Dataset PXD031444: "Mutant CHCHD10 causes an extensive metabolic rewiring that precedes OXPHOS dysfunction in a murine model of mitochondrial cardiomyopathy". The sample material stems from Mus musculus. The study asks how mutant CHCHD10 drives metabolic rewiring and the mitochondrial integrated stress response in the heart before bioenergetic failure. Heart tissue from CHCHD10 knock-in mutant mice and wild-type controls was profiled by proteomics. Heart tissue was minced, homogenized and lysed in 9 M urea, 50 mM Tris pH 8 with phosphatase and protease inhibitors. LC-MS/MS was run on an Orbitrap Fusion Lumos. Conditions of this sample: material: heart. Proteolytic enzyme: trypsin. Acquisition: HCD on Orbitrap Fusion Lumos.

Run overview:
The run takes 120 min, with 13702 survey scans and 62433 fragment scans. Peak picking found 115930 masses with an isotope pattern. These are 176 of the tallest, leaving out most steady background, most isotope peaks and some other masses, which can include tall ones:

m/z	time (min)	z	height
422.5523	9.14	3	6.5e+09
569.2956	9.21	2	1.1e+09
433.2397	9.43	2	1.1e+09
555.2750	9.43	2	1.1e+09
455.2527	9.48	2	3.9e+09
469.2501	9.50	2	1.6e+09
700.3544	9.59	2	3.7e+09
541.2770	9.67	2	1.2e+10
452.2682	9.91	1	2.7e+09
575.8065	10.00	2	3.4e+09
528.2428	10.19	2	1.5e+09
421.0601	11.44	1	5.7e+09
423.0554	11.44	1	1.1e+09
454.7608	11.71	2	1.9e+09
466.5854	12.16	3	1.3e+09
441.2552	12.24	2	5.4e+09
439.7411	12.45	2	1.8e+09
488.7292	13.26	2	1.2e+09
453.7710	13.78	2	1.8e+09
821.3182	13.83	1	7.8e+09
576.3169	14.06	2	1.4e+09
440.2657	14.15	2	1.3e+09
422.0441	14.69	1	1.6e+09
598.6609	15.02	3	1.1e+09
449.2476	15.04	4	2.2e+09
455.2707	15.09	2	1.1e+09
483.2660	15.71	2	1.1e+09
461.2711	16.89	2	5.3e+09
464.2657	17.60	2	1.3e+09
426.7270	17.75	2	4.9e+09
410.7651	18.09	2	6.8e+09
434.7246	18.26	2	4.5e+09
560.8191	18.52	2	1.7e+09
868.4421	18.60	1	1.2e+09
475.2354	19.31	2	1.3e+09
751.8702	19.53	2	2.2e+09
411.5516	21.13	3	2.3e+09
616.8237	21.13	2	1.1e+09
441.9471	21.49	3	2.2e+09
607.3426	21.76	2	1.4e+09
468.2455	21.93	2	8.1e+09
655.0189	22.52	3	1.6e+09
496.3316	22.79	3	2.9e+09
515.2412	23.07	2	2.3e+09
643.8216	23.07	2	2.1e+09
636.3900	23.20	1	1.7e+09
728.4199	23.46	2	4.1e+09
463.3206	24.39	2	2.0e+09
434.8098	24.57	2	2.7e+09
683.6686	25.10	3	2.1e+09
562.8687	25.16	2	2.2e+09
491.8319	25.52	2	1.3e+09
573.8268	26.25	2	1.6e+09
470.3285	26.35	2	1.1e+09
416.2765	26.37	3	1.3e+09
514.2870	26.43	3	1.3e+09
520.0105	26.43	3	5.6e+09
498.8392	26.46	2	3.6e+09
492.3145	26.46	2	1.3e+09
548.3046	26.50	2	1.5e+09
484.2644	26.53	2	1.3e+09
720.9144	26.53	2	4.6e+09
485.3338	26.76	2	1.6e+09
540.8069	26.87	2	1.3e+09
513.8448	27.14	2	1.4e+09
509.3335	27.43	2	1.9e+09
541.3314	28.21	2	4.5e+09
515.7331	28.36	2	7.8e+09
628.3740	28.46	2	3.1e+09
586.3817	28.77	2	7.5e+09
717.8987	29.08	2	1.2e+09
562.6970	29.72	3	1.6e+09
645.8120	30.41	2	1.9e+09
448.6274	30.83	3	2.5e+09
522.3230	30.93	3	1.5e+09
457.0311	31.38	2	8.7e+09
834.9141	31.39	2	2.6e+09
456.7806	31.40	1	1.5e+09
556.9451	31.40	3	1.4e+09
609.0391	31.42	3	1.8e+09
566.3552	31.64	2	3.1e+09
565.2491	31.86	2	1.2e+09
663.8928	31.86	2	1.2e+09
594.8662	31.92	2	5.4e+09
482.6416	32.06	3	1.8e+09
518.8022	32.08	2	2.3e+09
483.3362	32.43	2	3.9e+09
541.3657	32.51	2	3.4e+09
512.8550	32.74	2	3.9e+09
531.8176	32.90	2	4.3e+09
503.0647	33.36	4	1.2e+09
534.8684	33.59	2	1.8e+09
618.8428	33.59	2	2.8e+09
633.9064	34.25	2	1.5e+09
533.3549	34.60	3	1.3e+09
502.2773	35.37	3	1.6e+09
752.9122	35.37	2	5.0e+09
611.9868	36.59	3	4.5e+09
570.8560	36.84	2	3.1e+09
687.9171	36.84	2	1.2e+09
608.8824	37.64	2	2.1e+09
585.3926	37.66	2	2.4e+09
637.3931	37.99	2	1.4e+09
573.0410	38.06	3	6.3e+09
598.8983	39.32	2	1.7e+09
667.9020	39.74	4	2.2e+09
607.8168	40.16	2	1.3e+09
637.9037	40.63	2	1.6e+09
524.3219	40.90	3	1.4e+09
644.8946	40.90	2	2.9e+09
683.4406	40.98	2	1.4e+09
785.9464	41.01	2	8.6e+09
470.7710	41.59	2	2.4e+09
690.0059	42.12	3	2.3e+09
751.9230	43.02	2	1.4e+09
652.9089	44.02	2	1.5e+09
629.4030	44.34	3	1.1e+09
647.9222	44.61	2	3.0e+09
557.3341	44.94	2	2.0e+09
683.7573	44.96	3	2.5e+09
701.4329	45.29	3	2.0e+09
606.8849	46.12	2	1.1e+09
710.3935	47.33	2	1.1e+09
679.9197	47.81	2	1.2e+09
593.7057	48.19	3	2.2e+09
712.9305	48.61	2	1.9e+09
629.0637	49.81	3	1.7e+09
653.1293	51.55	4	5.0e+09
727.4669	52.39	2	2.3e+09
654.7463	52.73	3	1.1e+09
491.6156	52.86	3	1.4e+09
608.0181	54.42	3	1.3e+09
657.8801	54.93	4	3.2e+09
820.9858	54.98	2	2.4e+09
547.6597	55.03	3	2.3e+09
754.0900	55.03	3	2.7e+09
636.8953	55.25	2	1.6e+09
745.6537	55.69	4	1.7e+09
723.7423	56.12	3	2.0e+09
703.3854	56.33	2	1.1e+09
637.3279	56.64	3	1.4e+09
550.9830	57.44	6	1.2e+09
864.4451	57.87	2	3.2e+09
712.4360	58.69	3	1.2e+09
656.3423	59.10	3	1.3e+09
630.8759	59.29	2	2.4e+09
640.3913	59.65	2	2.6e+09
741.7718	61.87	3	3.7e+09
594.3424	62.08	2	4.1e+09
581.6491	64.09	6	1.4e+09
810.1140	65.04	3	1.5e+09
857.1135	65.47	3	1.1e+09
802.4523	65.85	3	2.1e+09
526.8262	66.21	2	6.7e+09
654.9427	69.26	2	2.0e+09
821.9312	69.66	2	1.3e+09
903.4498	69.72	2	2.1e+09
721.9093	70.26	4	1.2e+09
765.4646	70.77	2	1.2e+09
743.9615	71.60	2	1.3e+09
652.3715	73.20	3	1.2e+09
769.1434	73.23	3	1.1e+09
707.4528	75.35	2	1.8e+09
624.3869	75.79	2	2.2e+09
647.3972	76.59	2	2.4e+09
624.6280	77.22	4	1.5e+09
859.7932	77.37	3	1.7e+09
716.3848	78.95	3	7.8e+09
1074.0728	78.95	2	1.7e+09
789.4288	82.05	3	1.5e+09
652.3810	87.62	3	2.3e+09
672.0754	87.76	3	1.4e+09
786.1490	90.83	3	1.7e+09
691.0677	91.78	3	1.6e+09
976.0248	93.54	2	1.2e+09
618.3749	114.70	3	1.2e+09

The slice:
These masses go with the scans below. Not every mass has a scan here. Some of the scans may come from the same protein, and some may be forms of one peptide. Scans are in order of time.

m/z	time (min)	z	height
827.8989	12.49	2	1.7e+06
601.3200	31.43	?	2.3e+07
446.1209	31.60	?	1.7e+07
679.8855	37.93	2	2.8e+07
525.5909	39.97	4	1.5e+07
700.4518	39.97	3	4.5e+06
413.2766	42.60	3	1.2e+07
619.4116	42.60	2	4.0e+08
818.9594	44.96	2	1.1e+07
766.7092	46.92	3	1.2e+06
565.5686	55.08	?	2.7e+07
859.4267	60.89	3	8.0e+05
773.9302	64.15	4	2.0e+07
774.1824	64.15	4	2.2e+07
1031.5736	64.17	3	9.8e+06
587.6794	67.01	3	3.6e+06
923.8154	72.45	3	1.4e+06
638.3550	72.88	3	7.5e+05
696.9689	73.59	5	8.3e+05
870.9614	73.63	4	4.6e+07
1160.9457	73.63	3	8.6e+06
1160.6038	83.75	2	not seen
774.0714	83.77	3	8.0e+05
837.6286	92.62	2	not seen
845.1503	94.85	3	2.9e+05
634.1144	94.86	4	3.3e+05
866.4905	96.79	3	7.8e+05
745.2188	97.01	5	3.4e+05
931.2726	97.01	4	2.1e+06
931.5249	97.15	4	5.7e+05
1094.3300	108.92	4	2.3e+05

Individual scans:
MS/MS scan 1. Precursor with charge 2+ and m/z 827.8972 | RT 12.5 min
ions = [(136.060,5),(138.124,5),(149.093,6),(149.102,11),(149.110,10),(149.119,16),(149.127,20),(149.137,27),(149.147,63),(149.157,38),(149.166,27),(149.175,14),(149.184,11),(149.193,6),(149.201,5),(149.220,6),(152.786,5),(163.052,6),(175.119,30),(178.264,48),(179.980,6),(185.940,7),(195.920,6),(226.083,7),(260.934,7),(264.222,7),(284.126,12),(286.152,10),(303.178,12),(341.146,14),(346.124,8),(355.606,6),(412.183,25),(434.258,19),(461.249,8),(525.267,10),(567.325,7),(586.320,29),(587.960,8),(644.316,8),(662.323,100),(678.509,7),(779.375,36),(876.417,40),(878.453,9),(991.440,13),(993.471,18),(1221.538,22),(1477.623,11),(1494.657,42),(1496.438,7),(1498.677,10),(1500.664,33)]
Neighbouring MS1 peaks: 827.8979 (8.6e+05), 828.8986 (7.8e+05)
Proposed peptide: (tmtpro)-ETEDVDSGGGTQR - 0.99
Source protein: Isoform 3 of Titin (Ttn, A2ASS6-3)
Assigned peaks: 662.32 (y7) | 876.42 (y9) | 779.38 (b4) | 175.12 (y1) | 1221.54 (y12) | 434.26 (b1) | 993.47 (b6) | 991.44 (y10) | 303.18 (y2) | 286.15 (y2-NH3) | 644.32 (y7-H2O) | 461.25 (y4) | 346.12 (int. TED)

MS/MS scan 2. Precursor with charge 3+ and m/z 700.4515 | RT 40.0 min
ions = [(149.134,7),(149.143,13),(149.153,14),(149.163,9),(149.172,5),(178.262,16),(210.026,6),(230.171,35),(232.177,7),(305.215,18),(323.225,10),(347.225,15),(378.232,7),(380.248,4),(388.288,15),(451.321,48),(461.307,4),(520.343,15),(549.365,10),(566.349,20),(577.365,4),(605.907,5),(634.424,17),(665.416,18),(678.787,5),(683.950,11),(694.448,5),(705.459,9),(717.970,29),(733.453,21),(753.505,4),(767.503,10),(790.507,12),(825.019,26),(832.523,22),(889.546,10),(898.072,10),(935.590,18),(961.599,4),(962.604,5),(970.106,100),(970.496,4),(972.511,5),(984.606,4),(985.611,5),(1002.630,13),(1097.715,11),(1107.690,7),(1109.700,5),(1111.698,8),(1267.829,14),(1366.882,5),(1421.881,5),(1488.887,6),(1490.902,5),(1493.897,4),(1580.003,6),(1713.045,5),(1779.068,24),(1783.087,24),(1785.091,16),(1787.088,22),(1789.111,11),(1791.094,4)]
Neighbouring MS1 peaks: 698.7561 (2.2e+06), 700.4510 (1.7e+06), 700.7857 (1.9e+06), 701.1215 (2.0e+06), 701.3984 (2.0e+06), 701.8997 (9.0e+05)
Proposed peptide: SK(tmtpro)GGVVGIK(tmtpro)VDK(tmtpro) - 0.99
Source protein: Fructose-bisphosphate aldolase A (Aldoa, P05064)
Assigned peaks: 451.32 (y1) | 717.97 (b9 2+) | 825.02 (b11 2+) | 832.52 (b6) | 733.45 (b5) | 566.35 (y2) | 665.42 (y3) | 305.22 (whole tag) | 520.34 (b2) | 1267.83 (y6) | 1002.63 (b8) | 790.51 (y10 2+) | 683.95 (y7 2+) | 1097.72 (y4) | 889.55 (b7) | 767.50 (b10 2+) | 549.37 (y4 2+) | 705.46 (a5) | 1580.00 (y10) | 694.45 (precursor-H2O 3+) | 985.61 (b8-NH3) | 605.91 (y5 2+) | 577.37 (b3)

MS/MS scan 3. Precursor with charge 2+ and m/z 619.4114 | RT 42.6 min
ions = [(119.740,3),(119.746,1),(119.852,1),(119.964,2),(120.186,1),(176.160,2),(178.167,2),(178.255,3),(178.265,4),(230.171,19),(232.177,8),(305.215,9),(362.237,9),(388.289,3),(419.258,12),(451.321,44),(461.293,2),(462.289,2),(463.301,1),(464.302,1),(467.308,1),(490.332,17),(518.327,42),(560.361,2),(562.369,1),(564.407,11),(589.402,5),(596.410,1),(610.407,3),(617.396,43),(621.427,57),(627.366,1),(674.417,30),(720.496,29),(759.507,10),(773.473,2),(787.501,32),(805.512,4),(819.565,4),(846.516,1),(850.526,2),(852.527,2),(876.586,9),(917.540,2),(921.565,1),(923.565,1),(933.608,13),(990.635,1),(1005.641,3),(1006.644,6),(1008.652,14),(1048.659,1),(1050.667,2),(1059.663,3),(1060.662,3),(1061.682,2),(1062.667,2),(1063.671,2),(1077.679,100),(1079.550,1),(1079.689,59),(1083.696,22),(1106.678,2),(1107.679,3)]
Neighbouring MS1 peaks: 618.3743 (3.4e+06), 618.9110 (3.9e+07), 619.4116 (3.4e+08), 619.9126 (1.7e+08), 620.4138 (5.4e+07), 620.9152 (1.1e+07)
Proposed peptide: (tmtpro)-GGVVGIK(tmtpro) - 0.99
Source protein: Fructose-bisphosphate aldolase A (Aldoa, P05064)
Assigned peaks: 621.43 (y3) | 451.32 (y1) | 617.40 (b4) | 518.33 (b3) | 787.50 (b6) | 674.42 (b5) | 720.50 (y4) | 490.33 (a3) | 419.26 (b2) | 564.41 (y2) | 759.51 (a6) | 305.22 (whole tag) | 362.24 (b1) | 876.59 (y6) | 589.40 (a4) | 819.57 (y5) | 610.41 (precursor-H2O 2+)

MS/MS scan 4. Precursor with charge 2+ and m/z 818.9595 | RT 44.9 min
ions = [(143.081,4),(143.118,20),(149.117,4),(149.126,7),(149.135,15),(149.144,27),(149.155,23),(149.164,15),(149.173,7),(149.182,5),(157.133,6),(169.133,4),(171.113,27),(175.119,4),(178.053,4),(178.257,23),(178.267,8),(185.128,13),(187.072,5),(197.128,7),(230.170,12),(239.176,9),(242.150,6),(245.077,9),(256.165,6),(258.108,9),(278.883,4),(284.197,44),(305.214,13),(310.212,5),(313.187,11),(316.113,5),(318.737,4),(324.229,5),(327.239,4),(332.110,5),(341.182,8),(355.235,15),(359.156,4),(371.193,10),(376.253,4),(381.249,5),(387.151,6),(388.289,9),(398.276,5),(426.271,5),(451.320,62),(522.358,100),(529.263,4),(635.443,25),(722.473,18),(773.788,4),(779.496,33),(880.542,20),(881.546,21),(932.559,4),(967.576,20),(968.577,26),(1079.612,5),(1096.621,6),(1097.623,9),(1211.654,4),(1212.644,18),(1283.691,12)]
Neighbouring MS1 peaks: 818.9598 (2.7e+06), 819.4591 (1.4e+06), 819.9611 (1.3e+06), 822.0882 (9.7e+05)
Proposed peptide: GILAADESTGSIAK(tmtpro) - 0.99
Source protein: Fructose-bisphosphate aldolase A (Aldoa, P05064)
Assigned peaks: 522.36 (y2) | 451.32 (y1) | 284.20 (b3) | 779.50 (y5) | 171.11 (b2) | 635.44 (y3) | 881.55 (y6 isotope) | 967.58 (y7) | 880.54 (y6) | 143.12 (a2) | 722.47 (y4) | 355.24 (b4) | 305.21 (whole tag) | 185.13 (int. LA) | 371.19 (int. LAAD) | 245.08 (int. DE) | 258.11 (int. AAD) | 1096.62 (y8) | 387.15 (int. AADE) | 157.13 (int. LA-CO) | 256.17 (int. LAA) | 332.11 (int. DES) | 316.11 (int. ADE) | 398.28 (a5) | 187.07 (int. AD) | 426.27 (b5) | 143.08 (int. AA) | 327.24 (a4) | 1211.65 (y9)

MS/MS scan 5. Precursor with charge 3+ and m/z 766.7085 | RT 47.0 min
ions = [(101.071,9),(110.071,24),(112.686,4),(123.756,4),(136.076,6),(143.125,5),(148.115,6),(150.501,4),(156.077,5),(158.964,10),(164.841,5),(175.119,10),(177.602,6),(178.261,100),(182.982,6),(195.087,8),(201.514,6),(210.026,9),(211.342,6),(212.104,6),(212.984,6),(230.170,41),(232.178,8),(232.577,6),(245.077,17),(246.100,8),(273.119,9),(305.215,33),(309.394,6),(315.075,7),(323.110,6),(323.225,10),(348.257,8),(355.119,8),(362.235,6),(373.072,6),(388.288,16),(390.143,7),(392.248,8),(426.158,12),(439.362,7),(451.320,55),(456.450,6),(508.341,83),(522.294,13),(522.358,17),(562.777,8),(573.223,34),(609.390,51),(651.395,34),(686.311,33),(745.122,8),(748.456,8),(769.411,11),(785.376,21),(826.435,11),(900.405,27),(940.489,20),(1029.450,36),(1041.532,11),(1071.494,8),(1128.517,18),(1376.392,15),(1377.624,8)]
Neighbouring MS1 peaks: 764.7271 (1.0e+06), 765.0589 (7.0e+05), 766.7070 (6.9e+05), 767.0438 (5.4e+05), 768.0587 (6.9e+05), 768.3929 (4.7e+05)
Proposed peptide: no confident match

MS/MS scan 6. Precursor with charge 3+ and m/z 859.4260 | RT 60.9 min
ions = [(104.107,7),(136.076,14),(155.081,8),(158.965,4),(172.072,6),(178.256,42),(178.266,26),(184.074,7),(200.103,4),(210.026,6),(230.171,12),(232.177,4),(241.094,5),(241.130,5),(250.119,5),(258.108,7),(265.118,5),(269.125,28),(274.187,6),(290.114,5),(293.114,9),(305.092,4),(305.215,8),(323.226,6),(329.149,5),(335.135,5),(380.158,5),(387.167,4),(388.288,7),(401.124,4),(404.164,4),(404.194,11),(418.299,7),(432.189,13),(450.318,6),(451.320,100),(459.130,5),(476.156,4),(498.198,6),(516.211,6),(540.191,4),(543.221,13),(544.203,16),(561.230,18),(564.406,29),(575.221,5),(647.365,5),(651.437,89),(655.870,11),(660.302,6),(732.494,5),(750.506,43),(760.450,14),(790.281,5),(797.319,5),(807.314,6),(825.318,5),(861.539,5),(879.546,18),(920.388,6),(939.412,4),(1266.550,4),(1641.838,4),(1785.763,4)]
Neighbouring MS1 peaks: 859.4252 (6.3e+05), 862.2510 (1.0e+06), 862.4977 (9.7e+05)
Proposed peptide: NGSC(cam)GVSYIAQEPGNYEVSIK(tmtpro) - 0.99
Source protein: Filamin-B (Flnb, Q80X90)
Assigned peaks: 451.32 (y1) | 651.44 (y3) | 750.51 (y4) | 564.41 (y2) | 269.13 (int. PGN) | 561.23 (int. PGNYE) | 879.55 (y5) | 136.08 (Y immonium) | 432.19 (int. PGNY) | 655.87 (y9 2+) | 293.11 (int. YE) | 305.22 (whole tag) | 155.08 (int. PG) | 258.11 (int. QE) | 920.39 (b9-H2O) | 274.19 (y2-NH3 2+) | 172.07 (b2) | 660.30 (int. PGNYEV) | 807.31 (b8-H2O) | 861.54 (y5-H2O) | 575.22 (b6) | 241.09 (b3-H2O) | 265.12 (int. YE-CO) | 825.32 (b8) | 459.13 (b5-NH3) | 335.14 (int. GNY) | 647.37 (y9-NH3 2+) | 732.49 (y4-H2O) | 305.09 (int. GSC(cam)) | 401.12 (b4-H2O) | 476.16 (b5) | 1266.55 (b12) | 200.10 (int. AQ)

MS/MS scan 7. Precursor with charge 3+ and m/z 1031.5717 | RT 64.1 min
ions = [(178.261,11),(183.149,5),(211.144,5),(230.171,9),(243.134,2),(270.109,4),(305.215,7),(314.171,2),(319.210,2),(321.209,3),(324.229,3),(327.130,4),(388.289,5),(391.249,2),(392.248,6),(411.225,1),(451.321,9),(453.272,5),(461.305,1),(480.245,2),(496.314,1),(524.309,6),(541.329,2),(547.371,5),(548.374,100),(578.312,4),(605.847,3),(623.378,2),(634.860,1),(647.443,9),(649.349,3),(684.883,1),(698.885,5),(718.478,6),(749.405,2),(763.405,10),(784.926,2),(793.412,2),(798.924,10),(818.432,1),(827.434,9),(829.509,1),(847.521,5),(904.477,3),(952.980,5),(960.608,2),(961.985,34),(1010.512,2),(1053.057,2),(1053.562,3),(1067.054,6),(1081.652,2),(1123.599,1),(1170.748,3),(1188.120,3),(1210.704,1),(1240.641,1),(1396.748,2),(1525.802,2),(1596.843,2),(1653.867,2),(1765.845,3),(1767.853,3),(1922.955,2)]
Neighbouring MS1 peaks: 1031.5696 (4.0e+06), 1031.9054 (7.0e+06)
Proposed peptide: (tmtpro)-SGEAK(tmtpro)EGEEAGPGDPLLEAVPK(tmtpro) - 0.99
Source protein: Hsp90 co-chaperone Cdc37 (Cdc37, Q61081)
Assigned peaks: 548.37 (y2) | 961.99 (b14 2+) | 798.92 (b10 2+) | 763.41 (b9 2+) | 451.32 (y1) | 827.43 (b11 2+) | 647.44 (y3) | 305.22 (whole tag) | 392.25 (b1) | 1067.05 (b16 2+) | 718.48 (y4) | 524.31 (int. PLLEA) | 847.52 (y5) | 453.27 (int. PLLE) | 698.89 (b8 2+) | 211.14 (int. PL) | 952.98 (b14-H2O 2+) | 183.15 (int. PL-CO) | 578.31 (b3) | 270.11 (int. PGD) | 327.13 (int. GPGD) | 324.23 (y3 2+) | 605.85 (b6 2+) | 1170.75 (y8) | 904.48 (b13 2+) | 1188.12 (b18 2+) | 649.35 (b4) | 1081.65 (b5) | 1596.84 (b10) | 1010.51 (b15 2+) | 1653.87 (b11) | 314.17 (int. LEA) | 541.33 (b5 2+) | 1525.80 (b9) | 1396.75 (b8) | 960.61 (y6) | 623.38 (int. PLLEAV) | 243.13 (int. LE) | 1922.96 (b14) | 480.25 (int. PGDPL) | 1210.70 (b6) | 1123.60 (b17 2+) | 829.51 (y5-H2O) | 818.43 (b11-H2O 2+)

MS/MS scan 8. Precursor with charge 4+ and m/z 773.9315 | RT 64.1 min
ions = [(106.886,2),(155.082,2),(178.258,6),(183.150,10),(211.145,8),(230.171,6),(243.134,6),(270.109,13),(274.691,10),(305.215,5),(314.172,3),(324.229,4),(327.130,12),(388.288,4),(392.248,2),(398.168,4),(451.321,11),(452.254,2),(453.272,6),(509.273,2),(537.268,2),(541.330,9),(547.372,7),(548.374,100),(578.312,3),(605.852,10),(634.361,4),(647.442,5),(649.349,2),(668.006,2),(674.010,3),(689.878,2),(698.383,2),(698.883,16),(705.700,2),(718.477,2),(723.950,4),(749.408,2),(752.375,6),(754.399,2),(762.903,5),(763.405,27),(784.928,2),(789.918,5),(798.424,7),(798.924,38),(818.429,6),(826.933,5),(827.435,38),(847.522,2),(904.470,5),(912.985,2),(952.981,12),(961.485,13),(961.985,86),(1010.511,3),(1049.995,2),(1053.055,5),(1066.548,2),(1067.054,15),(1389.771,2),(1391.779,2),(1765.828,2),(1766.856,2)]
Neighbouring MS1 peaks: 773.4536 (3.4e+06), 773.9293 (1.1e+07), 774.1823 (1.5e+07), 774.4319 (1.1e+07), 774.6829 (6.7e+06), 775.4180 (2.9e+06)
The same neutral mass as scan 7, at another charge and at about the same time. Shared peaks include that scan's b15 2+, b16 2+, y1, y2, y3, y3 2+, y4 and y5.
Proposed peptide: (tmtpro)-SGEAK(tmtpro)EGEEAGPGDPLLEAVPK(tmtpro) - 0.99
Source protein: Hsp90 co-chaperone Cdc37 (Cdc37, Q61081)
Assigned peaks: 548.37 (y2) | 961.99 (b14 2+) | 827.44 (b11 2+) | 798.92 (b10 2+) | 763.41 (b9 2+) | 698.88 (b8 2+) | 1067.05 (b16 2+) | 270.11 (int. PGD) | 952.98 (b14-H2O 2+) | 327.13 (int. GPGD) | 451.32 (y1) | 274.69 (y2 2+) | 183.15 (int. PL-CO) | 605.85 (b6 2+) | 541.33 (b5 2+) | 211.15 (int. PL) | 243.13 (int. LE) | 453.27 (int. PLLE) | 818.43 (b11-H2O 2+) | 647.44 (y3) | 305.22 (whole tag) | 789.92 (b10-H2O 2+) | 904.47 (b13 2+) | 324.23 (y3 2+) | 634.36 (b7 2+) | 1010.51 (b15 2+) | 314.17 (int. LEA) | 578.31 (b3) | 754.40 (b9-H2O 2+) | 649.35 (b4) | 718.48 (y4) | 847.52 (y5) | 392.25 (b1) | 155.08 (int. GP) | 689.88 (b8-H2O 2+)

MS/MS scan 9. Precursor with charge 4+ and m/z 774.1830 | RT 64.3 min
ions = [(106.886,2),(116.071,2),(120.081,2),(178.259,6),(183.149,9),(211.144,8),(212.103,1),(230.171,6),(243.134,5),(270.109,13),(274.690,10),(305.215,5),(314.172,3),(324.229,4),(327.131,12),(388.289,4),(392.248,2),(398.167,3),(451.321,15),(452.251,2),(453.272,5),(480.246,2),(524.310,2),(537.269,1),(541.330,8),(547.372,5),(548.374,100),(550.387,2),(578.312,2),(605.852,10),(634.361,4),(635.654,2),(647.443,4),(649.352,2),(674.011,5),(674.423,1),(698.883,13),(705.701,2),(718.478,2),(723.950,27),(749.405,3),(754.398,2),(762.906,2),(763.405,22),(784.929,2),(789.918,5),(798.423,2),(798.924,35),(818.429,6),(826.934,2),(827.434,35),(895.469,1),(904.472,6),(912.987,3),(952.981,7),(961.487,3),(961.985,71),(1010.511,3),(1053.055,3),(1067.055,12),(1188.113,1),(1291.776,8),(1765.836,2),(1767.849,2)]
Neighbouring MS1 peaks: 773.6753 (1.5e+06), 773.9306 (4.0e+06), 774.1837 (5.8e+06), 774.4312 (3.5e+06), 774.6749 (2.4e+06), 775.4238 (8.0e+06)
Proposed peptide: (tmtpro)-SGEAK(tmtpro)EGEEAGPGDPLLEAVPK(tmtpro) via the M+1 peak - 0.99
Source protein: Hsp90 co-chaperone Cdc37 (Cdc37, Q61081)
Assigned peaks: 548.37 (y2) | 961.99 (b14 2+) | 827.43 (b11 2+) | 798.92 (b10 2+) | 763.41 (b9 2+) | 451.32 (y1) | 270.11 (int. PGD) | 698.88 (b8 2+) | 327.13 (int. GPGD) | 1067.06 (b16 2+) | 605.85 (b6 2+) | 274.69 (y2 2+) | 183.15 (int. PL-CO) | 541.33 (b5 2+) | 211.14 (int. PL) | 952.98 (b14-H2O 2+) | 904.47 (b13 2+) | 818.43 (b11-H2O 2+) | 243.13 (int. LE) | 305.22 (whole tag) | 789.92 (b10-H2O 2+) | 453.27 (int. PLLE) | 647.44 (y3) | 324.23 (y3 2+) | 634.36 (b7 2+) | 1010.51 (b15 2+) | 314.17 (int. LEA) | 649.35 (b4) | 524.31 (int. PLLEA) | 392.25 (b1) | 718.48 (y4) | 578.31 (b3) | 754.40 (b9-H2O 2+) | 480.25 (int. PGDPL) | 212.10 (int. GPG) | 895.47 (b13-H2O 2+) | 1188.11 (b18 2+)

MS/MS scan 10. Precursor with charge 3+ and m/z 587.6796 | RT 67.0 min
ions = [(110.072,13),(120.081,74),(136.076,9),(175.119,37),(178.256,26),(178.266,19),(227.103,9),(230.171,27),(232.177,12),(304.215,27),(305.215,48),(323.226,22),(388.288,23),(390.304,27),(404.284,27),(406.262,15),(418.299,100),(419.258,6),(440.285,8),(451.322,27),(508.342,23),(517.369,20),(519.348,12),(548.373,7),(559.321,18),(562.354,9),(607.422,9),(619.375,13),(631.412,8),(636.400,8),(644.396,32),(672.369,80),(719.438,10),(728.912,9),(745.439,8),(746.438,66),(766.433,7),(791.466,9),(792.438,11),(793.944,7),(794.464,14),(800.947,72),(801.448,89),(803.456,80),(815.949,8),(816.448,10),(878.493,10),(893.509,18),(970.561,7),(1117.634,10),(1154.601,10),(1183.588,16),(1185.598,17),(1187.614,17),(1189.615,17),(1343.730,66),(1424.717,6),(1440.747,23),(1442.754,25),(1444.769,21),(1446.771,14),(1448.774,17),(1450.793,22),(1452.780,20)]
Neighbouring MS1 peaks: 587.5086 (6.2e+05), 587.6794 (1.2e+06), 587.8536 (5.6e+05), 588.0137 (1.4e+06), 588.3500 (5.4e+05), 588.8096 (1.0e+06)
Proposed peptide: (tmtpro)-LPEFSFEK(tmtpro)R - 0.99
Source protein: Endoplasmic reticulum junction formation protein lunapark (Lnpk, Q7TQ95)
Assigned peaks: 418.30 (b1) | 672.37 (y8 2+) | 120.08 (F immonium) | 1343.73 (y8) | 305.22 (whole tag) | 175.12 (y1) | 644.40 (b3) | 390.30 (a1) | 304.22 (y2 2+) | 559.32 (y6 2+) | 1154.60 (b7) | 878.49 (b5) | 1117.63 (y6) | 719.44 (y3-NH3) | 791.47 (b4) | 607.42 (y2) | 970.56 (y5)

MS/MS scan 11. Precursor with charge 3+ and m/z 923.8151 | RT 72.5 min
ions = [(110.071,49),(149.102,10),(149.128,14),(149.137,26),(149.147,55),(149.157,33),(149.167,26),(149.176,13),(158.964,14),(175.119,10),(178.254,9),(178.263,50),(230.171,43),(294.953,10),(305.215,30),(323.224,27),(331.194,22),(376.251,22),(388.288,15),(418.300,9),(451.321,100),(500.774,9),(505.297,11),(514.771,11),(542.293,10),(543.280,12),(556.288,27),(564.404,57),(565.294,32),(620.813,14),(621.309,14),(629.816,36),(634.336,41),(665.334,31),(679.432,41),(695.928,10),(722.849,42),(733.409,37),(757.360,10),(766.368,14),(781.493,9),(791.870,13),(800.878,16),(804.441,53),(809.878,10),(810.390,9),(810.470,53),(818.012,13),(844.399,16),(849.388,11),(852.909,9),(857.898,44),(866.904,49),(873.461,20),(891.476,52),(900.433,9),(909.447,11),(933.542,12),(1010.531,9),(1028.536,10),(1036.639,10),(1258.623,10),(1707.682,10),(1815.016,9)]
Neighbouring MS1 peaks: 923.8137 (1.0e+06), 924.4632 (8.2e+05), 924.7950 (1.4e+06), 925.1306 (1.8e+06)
Proposed peptide: (tmtpro)-AEEVASHTEADSSNIIMDLK(tmtpro) via the M+1 peak - 0.99
Source protein: Isoform 3 of Titin (Ttn, A2ASS6-3)
Assigned peaks: 451.32 (y1) | 564.40 (y2) | 804.44 (b5) | 810.47 (y4) | 891.48 (b6) | 110.07 (H immonium) | 866.90 (b14 2+) | 857.90 (b14-H2O 2+) | 722.85 (b11 2+) | 679.43 (y3) | 634.34 (b3) | 733.41 (b4) | 629.82 (b9 2+) | 565.29 (b8 2+) | 665.33 (b10 2+) | 305.22 (whole tag) | 556.29 (b8-H2O 2+) | 376.25 (b1) | 873.46 (b6-H2O) | 800.88 (b13-H2O 2+) | 766.37 (b12 2+) | 621.31 (b9-H2O 2+ isotope) | 620.81 (b9-H2O 2+) | 505.30 (b2) | 514.77 (b7 2+) | 1036.64 (y6) | 1258.62 (b9) | 757.36 (b12-H2O 2+) | 809.88 (b13 2+) | 1028.54 (b7) | 1010.53 (b7-H2O)

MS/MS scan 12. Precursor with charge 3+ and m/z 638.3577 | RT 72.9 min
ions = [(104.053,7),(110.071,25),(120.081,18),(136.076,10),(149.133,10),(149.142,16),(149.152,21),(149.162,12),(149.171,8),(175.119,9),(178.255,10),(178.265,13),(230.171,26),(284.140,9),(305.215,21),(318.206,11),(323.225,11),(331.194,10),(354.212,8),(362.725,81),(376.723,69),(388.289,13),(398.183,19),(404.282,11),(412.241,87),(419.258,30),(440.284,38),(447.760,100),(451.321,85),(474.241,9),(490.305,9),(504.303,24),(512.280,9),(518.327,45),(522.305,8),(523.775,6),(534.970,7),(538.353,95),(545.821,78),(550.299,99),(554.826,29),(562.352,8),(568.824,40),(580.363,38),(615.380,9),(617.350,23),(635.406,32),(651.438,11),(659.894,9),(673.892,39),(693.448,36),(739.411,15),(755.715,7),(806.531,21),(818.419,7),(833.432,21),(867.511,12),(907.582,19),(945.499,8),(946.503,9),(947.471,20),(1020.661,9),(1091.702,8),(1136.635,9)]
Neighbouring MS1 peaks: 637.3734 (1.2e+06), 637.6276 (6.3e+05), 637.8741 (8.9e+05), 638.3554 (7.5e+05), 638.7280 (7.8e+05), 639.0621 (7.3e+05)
Proposed peptide: (tmtpro)-NMPWNVDTLSK(tmtpro) - 0.99
Source protein: Hsp90 co-chaperone Cdc37 (Cdc37, Q61081)
Assigned peaks: 550.30 (b2) | 538.35 (y2) | 451.32 (y1) | 419.26 (b1) | 305.22 (whole tag) | 833.43 (b4) | 947.47 (b5) | 398.18 (int. PWN) | 867.51 (y5) | 651.44 (y3) | 522.31 (a2) | 104.05 (M immonium)
Apparently also in the isolation window: (tmtpro)-VNPHAALTLLEK(tmtpro) (3+, m/z 638.73): 518.33 (b2) | 580.36 (y2) | 615.38 (b3) | 693.45 (y3) | 806.53 (y4) | 907.58 (y5) | 1020.66 (y6) | 1091.70 (y7)

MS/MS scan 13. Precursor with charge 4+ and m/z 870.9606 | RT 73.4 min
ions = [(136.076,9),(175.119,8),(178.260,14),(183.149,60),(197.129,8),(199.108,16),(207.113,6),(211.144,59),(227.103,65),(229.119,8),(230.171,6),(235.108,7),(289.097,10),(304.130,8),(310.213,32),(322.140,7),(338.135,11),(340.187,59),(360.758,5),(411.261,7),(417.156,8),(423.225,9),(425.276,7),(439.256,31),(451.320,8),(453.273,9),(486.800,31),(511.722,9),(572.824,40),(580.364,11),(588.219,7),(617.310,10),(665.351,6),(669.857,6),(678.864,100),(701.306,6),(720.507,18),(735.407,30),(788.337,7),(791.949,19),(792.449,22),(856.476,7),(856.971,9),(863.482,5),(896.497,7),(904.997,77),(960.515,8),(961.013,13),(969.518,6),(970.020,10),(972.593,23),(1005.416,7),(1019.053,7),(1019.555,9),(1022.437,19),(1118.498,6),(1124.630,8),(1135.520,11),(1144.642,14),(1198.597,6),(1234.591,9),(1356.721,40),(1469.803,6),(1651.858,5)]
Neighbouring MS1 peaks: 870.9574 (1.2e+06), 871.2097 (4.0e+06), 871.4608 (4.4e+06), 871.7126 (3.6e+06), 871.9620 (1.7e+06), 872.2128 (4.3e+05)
Proposed peptide: YASIC(cam)QQNGIVPIVEPEILPDGDHDLK(tmtpro)R - 0.99
Source protein: Fructose-bisphosphate aldolase A (Aldoa, P05064) (or a close relative)
Assigned peaks: 678.86 (y9 2+) | 905.00 (y13 2+) | 227.10 (int. EP) | 183.15 (int. PI-CO) | 340.19 (int. PEI) | 211.14 (int. PI) | 1356.72 (y9) | 572.82 (y7 2+) | 310.21 (int. IVP) | 486.80 (y5 2+) | 439.26 (int. PIVE) | 735.41 (y10 2+) | 972.59 (y5) | 792.45 (y11 2+ isotope) | 1022.44 (b9) | 791.95 (y11 2+) | 720.51 (y3) | 199.11 (int. EP-CO) | 1144.64 (y7) | 961.01 (y14-NH3 2+) | 1135.52 (b10) | 289.10 (int. C(cam)Q) | 970.02 (y14 2+ isotope) | 453.27 (int. PEIL) | 136.08 (Y immonium) | 1019.56 (y15 2+ isotope) | 856.97 (y12 2+ isotope) | 1234.59 (b11) | 417.16 (int. C(cam)QQ) | 197.13 (int. VP) | 175.12 (y1) | 229.12 (int. VE) | 960.52 (y14-H2O 2+) | 304.13 (b3-H2O) | 235.11 (b2) | 1005.42 (b9-NH3) | 856.48 (y12 2+) | 322.14 (b3) | 1019.05 (y15 2+) | 665.35 (int. PIVEPE) | 1118.50 (b10-NH3) | 969.52 (y14 2+) | 1469.80 (y10) | 207.11 (a2) | 669.86 (y9-H2O 2+) | 360.76 (y3 2+)

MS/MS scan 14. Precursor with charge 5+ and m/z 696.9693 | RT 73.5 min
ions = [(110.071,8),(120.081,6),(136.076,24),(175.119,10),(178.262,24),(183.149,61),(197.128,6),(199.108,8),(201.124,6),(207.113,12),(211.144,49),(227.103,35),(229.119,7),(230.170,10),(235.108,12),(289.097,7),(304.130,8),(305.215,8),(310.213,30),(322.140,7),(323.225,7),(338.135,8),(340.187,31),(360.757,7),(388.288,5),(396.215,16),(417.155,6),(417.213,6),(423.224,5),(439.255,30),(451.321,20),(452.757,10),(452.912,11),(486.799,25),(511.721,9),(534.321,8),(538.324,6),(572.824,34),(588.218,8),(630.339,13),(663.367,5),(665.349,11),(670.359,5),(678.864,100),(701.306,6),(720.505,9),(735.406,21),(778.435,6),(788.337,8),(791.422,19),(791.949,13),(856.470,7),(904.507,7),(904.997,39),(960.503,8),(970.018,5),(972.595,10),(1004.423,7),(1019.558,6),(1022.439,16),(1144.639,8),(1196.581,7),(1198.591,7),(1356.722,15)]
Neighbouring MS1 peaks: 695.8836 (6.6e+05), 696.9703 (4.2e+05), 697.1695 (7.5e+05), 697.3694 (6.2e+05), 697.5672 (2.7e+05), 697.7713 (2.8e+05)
The same neutral mass as scan 13, at another charge and at about the same time. The peaks in common include that scan's y7, y7 2+, y9, y9 2+, y10 2+, y11 2+, y12 2+ and y13 2+.
Proposed peptide: YASIC(cam)QQNGIVPIVEPEILPDGDHDLK(tmtpro)R - 0.90
Source protein: Fructose-bisphosphate aldolase A (Aldoa, P05064) (or a close relative)
Assigned peaks: 678.86 (y9 2+) | 183.15 (int. PI-CO) | 211.14 (int. PI) | 905.00 (y13 2+) | 227.10 (int. EP) | 572.82 (y7 2+) | 340.19 (int. PEI) | 310.21 (int. IVP) | 439.26 (int. PIVE) | 486.80 (y5 2+) | 136.08 (Y immonium) | 735.41 (y10 2+) | 1022.44 (b9) | 1356.72 (y9) | 630.34 (y8 2+) | 791.95 (y11 2+) | 235.11 (b2) | 207.11 (a2) | 452.91 (y9 3+) | 665.35 (int. PIVEPE) | 972.60 (y5) | 175.12 (y1) | 720.51 (y3) | 110.07 (H immonium) | 304.13 (b3-H2O) | 960.50 (y14-H2O 2+) | 199.11 (int. EP-CO) | 305.22 (whole tag) | 1144.64 (y7) | 289.10 (int. C(cam)Q) | 322.14 (b3) | 1004.42 (b9-H2O) | 360.76 (y3 2+) | 856.47 (y12 2+) | 229.12 (int. VE) | 201.12 (int. SI) | 197.13 (int. VP) | 417.16 (int. C(cam)QQ) | 417.21 (b4-H2O)

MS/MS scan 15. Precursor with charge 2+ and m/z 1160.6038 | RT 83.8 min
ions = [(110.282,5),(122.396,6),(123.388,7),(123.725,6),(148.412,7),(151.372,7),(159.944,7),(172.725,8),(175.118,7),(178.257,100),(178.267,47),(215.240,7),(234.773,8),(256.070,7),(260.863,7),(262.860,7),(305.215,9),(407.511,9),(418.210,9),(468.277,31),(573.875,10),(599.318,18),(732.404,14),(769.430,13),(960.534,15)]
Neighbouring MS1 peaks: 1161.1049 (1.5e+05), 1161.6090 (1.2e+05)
Proposed peptide: (tmtpro)-YMIGVTYGGDNIPLSPYR - 0.90
Source protein: Filamin-B (Flnb, Q80X90)
Assigned peaks: 468.28 (b1) | 599.32 (b2) | 732.40 (y6) | 769.43 (b4) | 418.21 (y3-NH3) | 305.22 (whole tag) | 175.12 (y1)

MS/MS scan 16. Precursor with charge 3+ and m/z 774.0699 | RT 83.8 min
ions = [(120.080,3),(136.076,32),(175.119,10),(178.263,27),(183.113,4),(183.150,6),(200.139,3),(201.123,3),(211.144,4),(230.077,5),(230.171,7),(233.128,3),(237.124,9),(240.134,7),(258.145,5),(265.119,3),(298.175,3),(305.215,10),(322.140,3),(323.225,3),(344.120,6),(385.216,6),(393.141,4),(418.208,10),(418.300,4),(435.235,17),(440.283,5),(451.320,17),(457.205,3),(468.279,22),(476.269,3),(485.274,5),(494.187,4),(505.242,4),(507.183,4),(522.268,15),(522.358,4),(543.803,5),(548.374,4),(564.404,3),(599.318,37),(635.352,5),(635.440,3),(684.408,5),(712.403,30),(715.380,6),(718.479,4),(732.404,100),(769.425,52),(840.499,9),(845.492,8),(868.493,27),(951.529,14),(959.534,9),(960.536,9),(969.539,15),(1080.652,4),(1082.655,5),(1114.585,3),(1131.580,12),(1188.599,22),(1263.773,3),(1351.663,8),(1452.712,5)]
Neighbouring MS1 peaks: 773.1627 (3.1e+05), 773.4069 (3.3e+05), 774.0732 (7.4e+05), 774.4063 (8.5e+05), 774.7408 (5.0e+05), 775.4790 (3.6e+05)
The same neutral mass as scan 15, in a different charge state and at about the same time. Recurring here: scan 15's b1, b2, b4, y1 and y6.
Proposed peptide: (tmtpro)-YMIGVTYGGDNIPLSPYR - 0.99
Source protein: Filamin-B (Flnb, Q80X90)
Assigned peaks: 732.40 (y6) | 769.43 (b4) | 599.32 (b2) | 136.08 (Y immonium) | 712.40 (b3) | 868.49 (b5) | 1188.60 (y11) | 468.28 (b1) | 435.24 (y3) | 969.54 (b6) | 522.27 (y4) | 951.53 (b6-H2O) | 1131.58 (y10) | 305.22 (whole tag) | 418.21 (y3-NH3) | 175.12 (y1) | 237.12 (int. TY-CO) | 960.54 (y8 isotope) | 840.50 (a5) | 959.53 (y8) | 845.49 (y7) | 1351.66 (y12) | 240.13 (int. GVT-H2O) | 183.15 (int. IP-CO) | 344.12 (int. GGDN) | 715.38 (y6-NH3) | 635.35 (y5) | 230.08 (int. DN) | 440.28 (a1) | 1452.71 (y13) | 684.41 (a3) | 258.15 (int. GVT) | 393.14 (int. YGGD) | 505.24 (y4-NH3) | 211.14 (int. IP) | 183.11 (int. VT-H2O) | 201.12 (int. VT) | 298.18 (int. PLS) | 322.14 (int. TYG) | 265.12 (int. TY) | 1114.59 (b7-H2O)

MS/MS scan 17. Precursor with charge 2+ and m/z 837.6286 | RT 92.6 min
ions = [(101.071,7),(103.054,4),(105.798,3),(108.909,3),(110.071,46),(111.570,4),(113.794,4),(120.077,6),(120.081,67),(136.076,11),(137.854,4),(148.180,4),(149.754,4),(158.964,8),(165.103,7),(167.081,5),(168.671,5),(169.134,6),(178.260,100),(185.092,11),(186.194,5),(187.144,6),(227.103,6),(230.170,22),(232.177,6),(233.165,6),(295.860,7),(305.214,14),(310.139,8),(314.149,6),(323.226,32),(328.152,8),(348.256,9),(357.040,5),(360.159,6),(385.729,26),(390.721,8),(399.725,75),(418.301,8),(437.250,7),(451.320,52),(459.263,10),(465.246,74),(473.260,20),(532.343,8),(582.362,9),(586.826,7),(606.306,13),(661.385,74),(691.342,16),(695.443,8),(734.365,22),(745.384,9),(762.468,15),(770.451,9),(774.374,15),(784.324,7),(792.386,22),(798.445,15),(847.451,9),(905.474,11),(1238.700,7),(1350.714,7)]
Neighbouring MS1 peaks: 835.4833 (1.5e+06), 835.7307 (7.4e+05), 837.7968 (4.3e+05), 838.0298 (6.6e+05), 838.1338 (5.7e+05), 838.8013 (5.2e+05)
Proposed peptide: no reliable match

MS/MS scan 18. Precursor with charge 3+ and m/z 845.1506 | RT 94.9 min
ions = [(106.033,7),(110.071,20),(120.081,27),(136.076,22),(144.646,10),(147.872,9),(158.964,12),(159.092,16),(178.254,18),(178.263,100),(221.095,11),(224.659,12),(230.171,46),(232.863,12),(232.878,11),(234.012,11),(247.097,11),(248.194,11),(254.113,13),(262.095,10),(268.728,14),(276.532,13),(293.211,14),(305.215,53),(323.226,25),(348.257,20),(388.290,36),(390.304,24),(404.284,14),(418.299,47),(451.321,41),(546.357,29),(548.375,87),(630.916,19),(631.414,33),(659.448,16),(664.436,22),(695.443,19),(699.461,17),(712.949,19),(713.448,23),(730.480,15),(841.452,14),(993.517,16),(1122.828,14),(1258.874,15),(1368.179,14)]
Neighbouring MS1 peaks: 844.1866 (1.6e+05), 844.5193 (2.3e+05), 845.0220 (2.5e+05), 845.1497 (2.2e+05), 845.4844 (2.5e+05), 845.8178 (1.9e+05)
Proposed peptide: (tmtpro)-IQLADWMEDK(tmtpro)FPK(tmtpro) - 0.99
Source protein: Myeloid cell nuclear differentiation antigen-like protein (Mndal, D0QMC3) (or a close relative)
Assigned peaks: 548.38 (y2) | 305.22 (whole tag) | 418.30 (b1) | 451.32 (y1) | 546.36 (b2) | 120.08 (F immonium) | 390.30 (a1) | 713.45 (b4-NH3) | 695.44 (y3) | 659.45 (b3) | 159.09 (W immonium) | 730.48 (b4)

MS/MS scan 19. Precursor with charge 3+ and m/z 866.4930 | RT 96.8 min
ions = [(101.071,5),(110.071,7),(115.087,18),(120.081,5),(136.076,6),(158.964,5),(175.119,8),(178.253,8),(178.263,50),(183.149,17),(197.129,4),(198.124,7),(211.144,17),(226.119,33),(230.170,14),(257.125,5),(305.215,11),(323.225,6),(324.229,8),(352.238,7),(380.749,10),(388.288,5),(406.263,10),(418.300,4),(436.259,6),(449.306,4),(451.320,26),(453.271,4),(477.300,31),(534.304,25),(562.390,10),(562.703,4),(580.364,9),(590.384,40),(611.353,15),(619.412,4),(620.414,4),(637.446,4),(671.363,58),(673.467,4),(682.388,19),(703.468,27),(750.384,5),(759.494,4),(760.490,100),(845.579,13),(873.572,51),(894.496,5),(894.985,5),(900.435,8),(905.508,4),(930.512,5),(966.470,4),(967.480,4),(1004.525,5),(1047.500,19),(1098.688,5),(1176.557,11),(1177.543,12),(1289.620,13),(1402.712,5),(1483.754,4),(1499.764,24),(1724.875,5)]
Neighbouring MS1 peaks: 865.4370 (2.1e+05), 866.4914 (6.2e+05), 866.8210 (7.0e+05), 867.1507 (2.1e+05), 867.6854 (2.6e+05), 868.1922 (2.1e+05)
Proposed peptide: (tmtpro)-TAILGLPQPLLEFNDHPVYR - 0.90
Source protein: Exportin-5 (Xpo5, Q924C1)
Assigned peaks: 760.49 (b5) | 671.36 (y5) | 873.57 (b6) | 590.38 (b3) | 226.12 (int. PQ) | 477.30 (b2) | 703.47 (b4) | 534.30 (y4) | 1499.76 (y12) | 1047.50 (y8) | 211.14 (int. LP) | 183.15 (int. LP-CO) | 845.58 (a6) | 1289.62 (y10) | 305.22 (whole tag) | 562.39 (a3) | 406.26 (b1) | 324.23 (int. PLL) | 900.44 (y7) | 175.12 (y1) | 110.07 (H immonium) | 198.12 (int. PQ-CO) | 436.26 (int. LPQP) | 136.08 (Y immonium) | 101.07 (Q immonium) | 120.08 (F immonium) | 750.38 (y12 2+) | 1098.69 (b8) | 1724.88 (y14) | 1402.71 (y11) | 453.27 (int. PLLE) | 197.13 (int. PV) | 449.31 (a2)

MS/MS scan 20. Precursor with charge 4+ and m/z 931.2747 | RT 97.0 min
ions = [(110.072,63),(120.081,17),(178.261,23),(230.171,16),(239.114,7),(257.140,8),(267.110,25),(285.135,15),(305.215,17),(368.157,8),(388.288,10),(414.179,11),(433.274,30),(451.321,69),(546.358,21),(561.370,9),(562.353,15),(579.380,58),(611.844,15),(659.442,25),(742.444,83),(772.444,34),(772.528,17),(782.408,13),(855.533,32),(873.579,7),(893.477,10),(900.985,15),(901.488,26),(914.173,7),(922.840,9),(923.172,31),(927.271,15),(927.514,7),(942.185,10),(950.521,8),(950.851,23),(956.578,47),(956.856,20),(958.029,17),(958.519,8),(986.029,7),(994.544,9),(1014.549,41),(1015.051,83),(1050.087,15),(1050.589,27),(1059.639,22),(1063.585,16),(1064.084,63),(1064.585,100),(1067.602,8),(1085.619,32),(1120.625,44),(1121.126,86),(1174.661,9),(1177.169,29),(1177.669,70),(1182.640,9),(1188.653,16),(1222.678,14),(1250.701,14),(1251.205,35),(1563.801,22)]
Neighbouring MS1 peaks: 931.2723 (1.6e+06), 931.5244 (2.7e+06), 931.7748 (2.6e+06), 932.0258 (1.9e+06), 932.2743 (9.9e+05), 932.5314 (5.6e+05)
Proposed peptide: (tmtpro)-QLLLTADDRVNPC(cam)IGGVILFHETLYQK(tmtpro) - 0.99
Source protein: Fructose-bisphosphate aldolase A (Aldoa, P05064)
Assigned peaks: 1064.59 (b17 2+ isotope) | 1121.13 (b18 2+ isotope) | 1015.05 (b16 2+ isotope) | 742.44 (y3) | 1177.67 (b19 2+ isotope) | 451.32 (y1) | 110.07 (H immonium) | 1064.08 (b17 2+) | 579.38 (y2) | 956.58 (y5) | 1120.63 (b18 2+) | 1014.55 (b16 2+) | 1251.21 (b20 2+ isotope) | 772.44 (b11 2+) | 1085.62 (y6) | 855.53 (y4) | 433.27 (b1) | 1177.17 (b19 2+) | 901.49 (b13 2+ isotope) | 659.44 (b3) | 267.11 (int. HE) | 1059.64 (b7) | 546.36 (b2) | 305.22 (whole tag) | 120.08 (F immonium) | 772.53 (b4) | 900.99 (b13 2+) | 285.14 (int. FH) | 562.35 (y2-NH3) | 611.84 (y7 2+) | 1222.68 (y7) | 1250.70 (b20 2+) | 414.18 (int. FHE) | 1174.66 (b8) | 922.84 (b22 3+) | 561.37 (y2-H2O) | 1067.60 (y6-H2O) | 257.14 (int. FH-CO) | 368.16 (int. HET) | 873.58 (b5) | 986.03 (b15 2+) | 239.11 (int. HE-CO)

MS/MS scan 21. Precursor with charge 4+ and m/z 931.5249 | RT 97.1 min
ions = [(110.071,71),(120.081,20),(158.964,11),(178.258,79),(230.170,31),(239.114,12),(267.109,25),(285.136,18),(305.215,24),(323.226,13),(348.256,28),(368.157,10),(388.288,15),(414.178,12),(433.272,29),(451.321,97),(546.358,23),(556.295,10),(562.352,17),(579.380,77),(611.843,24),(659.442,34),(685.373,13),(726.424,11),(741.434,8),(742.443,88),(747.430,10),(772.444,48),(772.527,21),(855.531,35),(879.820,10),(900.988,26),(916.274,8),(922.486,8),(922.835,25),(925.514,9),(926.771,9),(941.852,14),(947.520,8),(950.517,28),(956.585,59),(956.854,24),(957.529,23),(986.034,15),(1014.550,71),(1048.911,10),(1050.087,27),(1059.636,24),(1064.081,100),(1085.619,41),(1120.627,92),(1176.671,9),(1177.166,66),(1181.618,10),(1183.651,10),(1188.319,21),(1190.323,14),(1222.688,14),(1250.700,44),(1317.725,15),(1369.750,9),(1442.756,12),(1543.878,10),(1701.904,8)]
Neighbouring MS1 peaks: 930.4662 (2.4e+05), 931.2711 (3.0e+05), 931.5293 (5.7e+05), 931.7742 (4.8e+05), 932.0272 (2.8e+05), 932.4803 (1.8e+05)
Proposed peptide: (tmtpro)-QLLLTADDRVNPC(cam)IGGVILFHETLYQK(tmtpro) via the M+1 peak - 0.90
Source protein: Fructose-bisphosphate aldolase A (Aldoa, P05064)
Assigned peaks: 1064.08 (b17 2+) | 451.32 (y1) | 1120.63 (b18 2+) | 742.44 (y3) | 579.38 (y2) | 1014.55 (b16 2+) | 110.07 (H immonium) | 1177.17 (b19 2+) | 956.59 (y5) | 772.44 (b11 2+) | 1250.70 (b20 2+) | 1085.62 (y6) | 855.53 (y4) | 659.44 (b3) | 433.27 (b1) | 900.99 (b13 2+) | 922.84 (b22 3+) | 267.11 (int. HE) | 1059.64 (b7) | 305.22 (whole tag) | 611.84 (y7 2+) | 546.36 (b2) | 957.53 (b14 2+) | 772.53 (b4) | 120.08 (F immonium) | 285.14 (int. FH) | 562.35 (y2-NH3) | 986.03 (b15 2+) | 1222.69 (y7) | 685.37 (y8 2+) | 239.11 (int. HE-CO) | 414.18 (int. FHE) | 1543.88 (b11) | 879.82 (b21 3+) | 368.16 (int. HET) | 926.77 (precursor-H2O 4+) | 1369.75 (y8)

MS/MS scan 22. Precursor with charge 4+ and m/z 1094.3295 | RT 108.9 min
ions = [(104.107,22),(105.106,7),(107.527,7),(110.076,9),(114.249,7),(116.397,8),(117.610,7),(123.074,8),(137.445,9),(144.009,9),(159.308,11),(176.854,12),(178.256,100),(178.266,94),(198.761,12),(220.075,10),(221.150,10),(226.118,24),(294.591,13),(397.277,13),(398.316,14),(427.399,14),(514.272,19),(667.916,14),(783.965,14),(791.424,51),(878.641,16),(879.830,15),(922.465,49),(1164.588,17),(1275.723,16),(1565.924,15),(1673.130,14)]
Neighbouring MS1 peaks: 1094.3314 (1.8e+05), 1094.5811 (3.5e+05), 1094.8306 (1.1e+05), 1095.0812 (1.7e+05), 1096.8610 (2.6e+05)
Proposed peptide: (tmtpro)-EGNSVMLEC(cam)LISGEPQPVVMWFHNGVLVK(tmtpro)PNQR via the M+1 peak - 0.60 or other - 0.40
Source protein: Isoform 3 of Titin (Ttn, A2ASS6-3), if the peptide is right
Assigned peaks: 791.42 (b5) | 922.47 (b6) | 514.27 (y4) | 1164.59 (b8) | 1275.72 (y19 2+) | 1565.92 (y11)

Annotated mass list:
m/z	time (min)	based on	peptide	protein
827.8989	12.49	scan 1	(tmtpro)-ETEDVDSGGGTQR	Ttn
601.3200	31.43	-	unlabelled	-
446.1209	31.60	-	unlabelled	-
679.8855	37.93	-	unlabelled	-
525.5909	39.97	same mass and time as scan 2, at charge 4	SK(tmtpro)GGVVGIK(tmtpro)VDK(tmtpro)	Aldoa
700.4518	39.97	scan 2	SK(tmtpro)GGVVGIK(tmtpro)VDK(tmtpro)	Aldoa
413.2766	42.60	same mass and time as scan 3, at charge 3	(tmtpro)-GGVVGIK(tmtpro)	Aldoa
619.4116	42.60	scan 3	(tmtpro)-GGVVGIK(tmtpro)	Aldoa
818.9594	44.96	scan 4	GILAADESTGSIAK(tmtpro)	Aldoa
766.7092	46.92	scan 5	unlabelled	-
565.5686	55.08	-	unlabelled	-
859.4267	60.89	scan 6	NGSC(cam)GVSYIAQEPGNYEVSIK(tmtpro)	Flnb
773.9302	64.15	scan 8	(tmtpro)-SGEAK(tmtpro)EGEEAGPGDPLLEAVPK(tmtpro)	Cdc37
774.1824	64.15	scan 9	(tmtpro)-SGEAK(tmtpro)EGEEAGPGDPLLEAVPK(tmtpro) via the M+1 peak	Cdc37
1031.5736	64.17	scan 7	(tmtpro)-SGEAK(tmtpro)EGEEAGPGDPLLEAVPK(tmtpro)	Cdc37
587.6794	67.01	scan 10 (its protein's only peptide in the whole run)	(tmtpro)-LPEFSFEK(tmtpro)R	Lnpk (rests on one peptide)
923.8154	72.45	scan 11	(tmtpro)-AEEVASHTEADSSNIIMDLK(tmtpro) via the M+1 peak	Ttn
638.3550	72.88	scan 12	(tmtpro)-NMPWNVDTLSK(tmtpro)	Cdc37
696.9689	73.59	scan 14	YASIC(cam)QQNGIVPIVEPEILPDGDHDLK(tmtpro)R	Aldoa (or a close relative)
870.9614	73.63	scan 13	YASIC(cam)QQNGIVPIVEPEILPDGDHDLK(tmtpro)R	Aldoa (or a close relative)
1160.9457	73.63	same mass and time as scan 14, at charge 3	YASIC(cam)QQNGIVPIVEPEILPDGDHDLK(tmtpro)R	Aldoa (or a close relative)
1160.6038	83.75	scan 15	(tmtpro)-YMIGVTYGGDNIPLSPYR	Flnb
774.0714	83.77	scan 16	(tmtpro)-YMIGVTYGGDNIPLSPYR	Flnb
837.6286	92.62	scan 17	unlabelled	-
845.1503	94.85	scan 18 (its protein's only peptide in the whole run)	(tmtpro)-IQLADWMEDK(tmtpro)FPK(tmtpro)	Mndal (or a close relative) (rests on one peptide)
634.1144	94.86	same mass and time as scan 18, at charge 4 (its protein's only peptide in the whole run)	(tmtpro)-IQLADWMEDK(tmtpro)FPK(tmtpro)	Mndal (or a close relative) (rests on one peptide)
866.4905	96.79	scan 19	(tmtpro)-TAILGLPQPLLEFNDHPVYR	Xpo5
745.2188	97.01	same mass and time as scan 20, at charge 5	(tmtpro)-QLLLTADDRVNPC(cam)IGGVILFHETLYQK(tmtpro)	Aldoa
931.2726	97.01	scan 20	(tmtpro)-QLLLTADDRVNPC(cam)IGGVILFHETLYQK(tmtpro)	Aldoa
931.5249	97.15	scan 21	(tmtpro)-QLLLTADDRVNPC(cam)IGGVILFHETLYQK(tmtpro) via the M+1 peak	Aldoa
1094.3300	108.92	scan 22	(tmtpro)-EGNSVMLEC(cam)LISGEPQPVVMWFHNGVLVK(tmtpro)PNQR via the M+1 peak (uncertain)	Ttn, if the peptide is right

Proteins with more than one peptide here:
- Scans 1 and 11: 2 peptides of Isoform 3 of Titin (Ttn, A2ASS6-3). These scans cover residues 3851-3863 and 4464-4483 of its 5508 residues. Scan 22 may belong here too.
- Scans 2, 3, 4, 13, 14, 20 and 21: 5 peptides of Fructose-bisphosphate aldolase A (Aldoa, P05064). These scans cover residues 29-42, 61-87, 100-111 and 174-201 of its 364 residues. 1 of the peptides could also come from a close relative.
- Scans 6, 15 and 16: 2 peptides of Filamin-B (Flnb, Q80X90). These scans cover residues 1588-1605 and 2245-2265 of its 2602 residues.
- Scans 7, 8, 9 and 12: 2 peptides of Hsp90 co-chaperone Cdc37 (Cdc37, Q61081). These scans cover residues 112-122 and 349-370 of its 379 residues.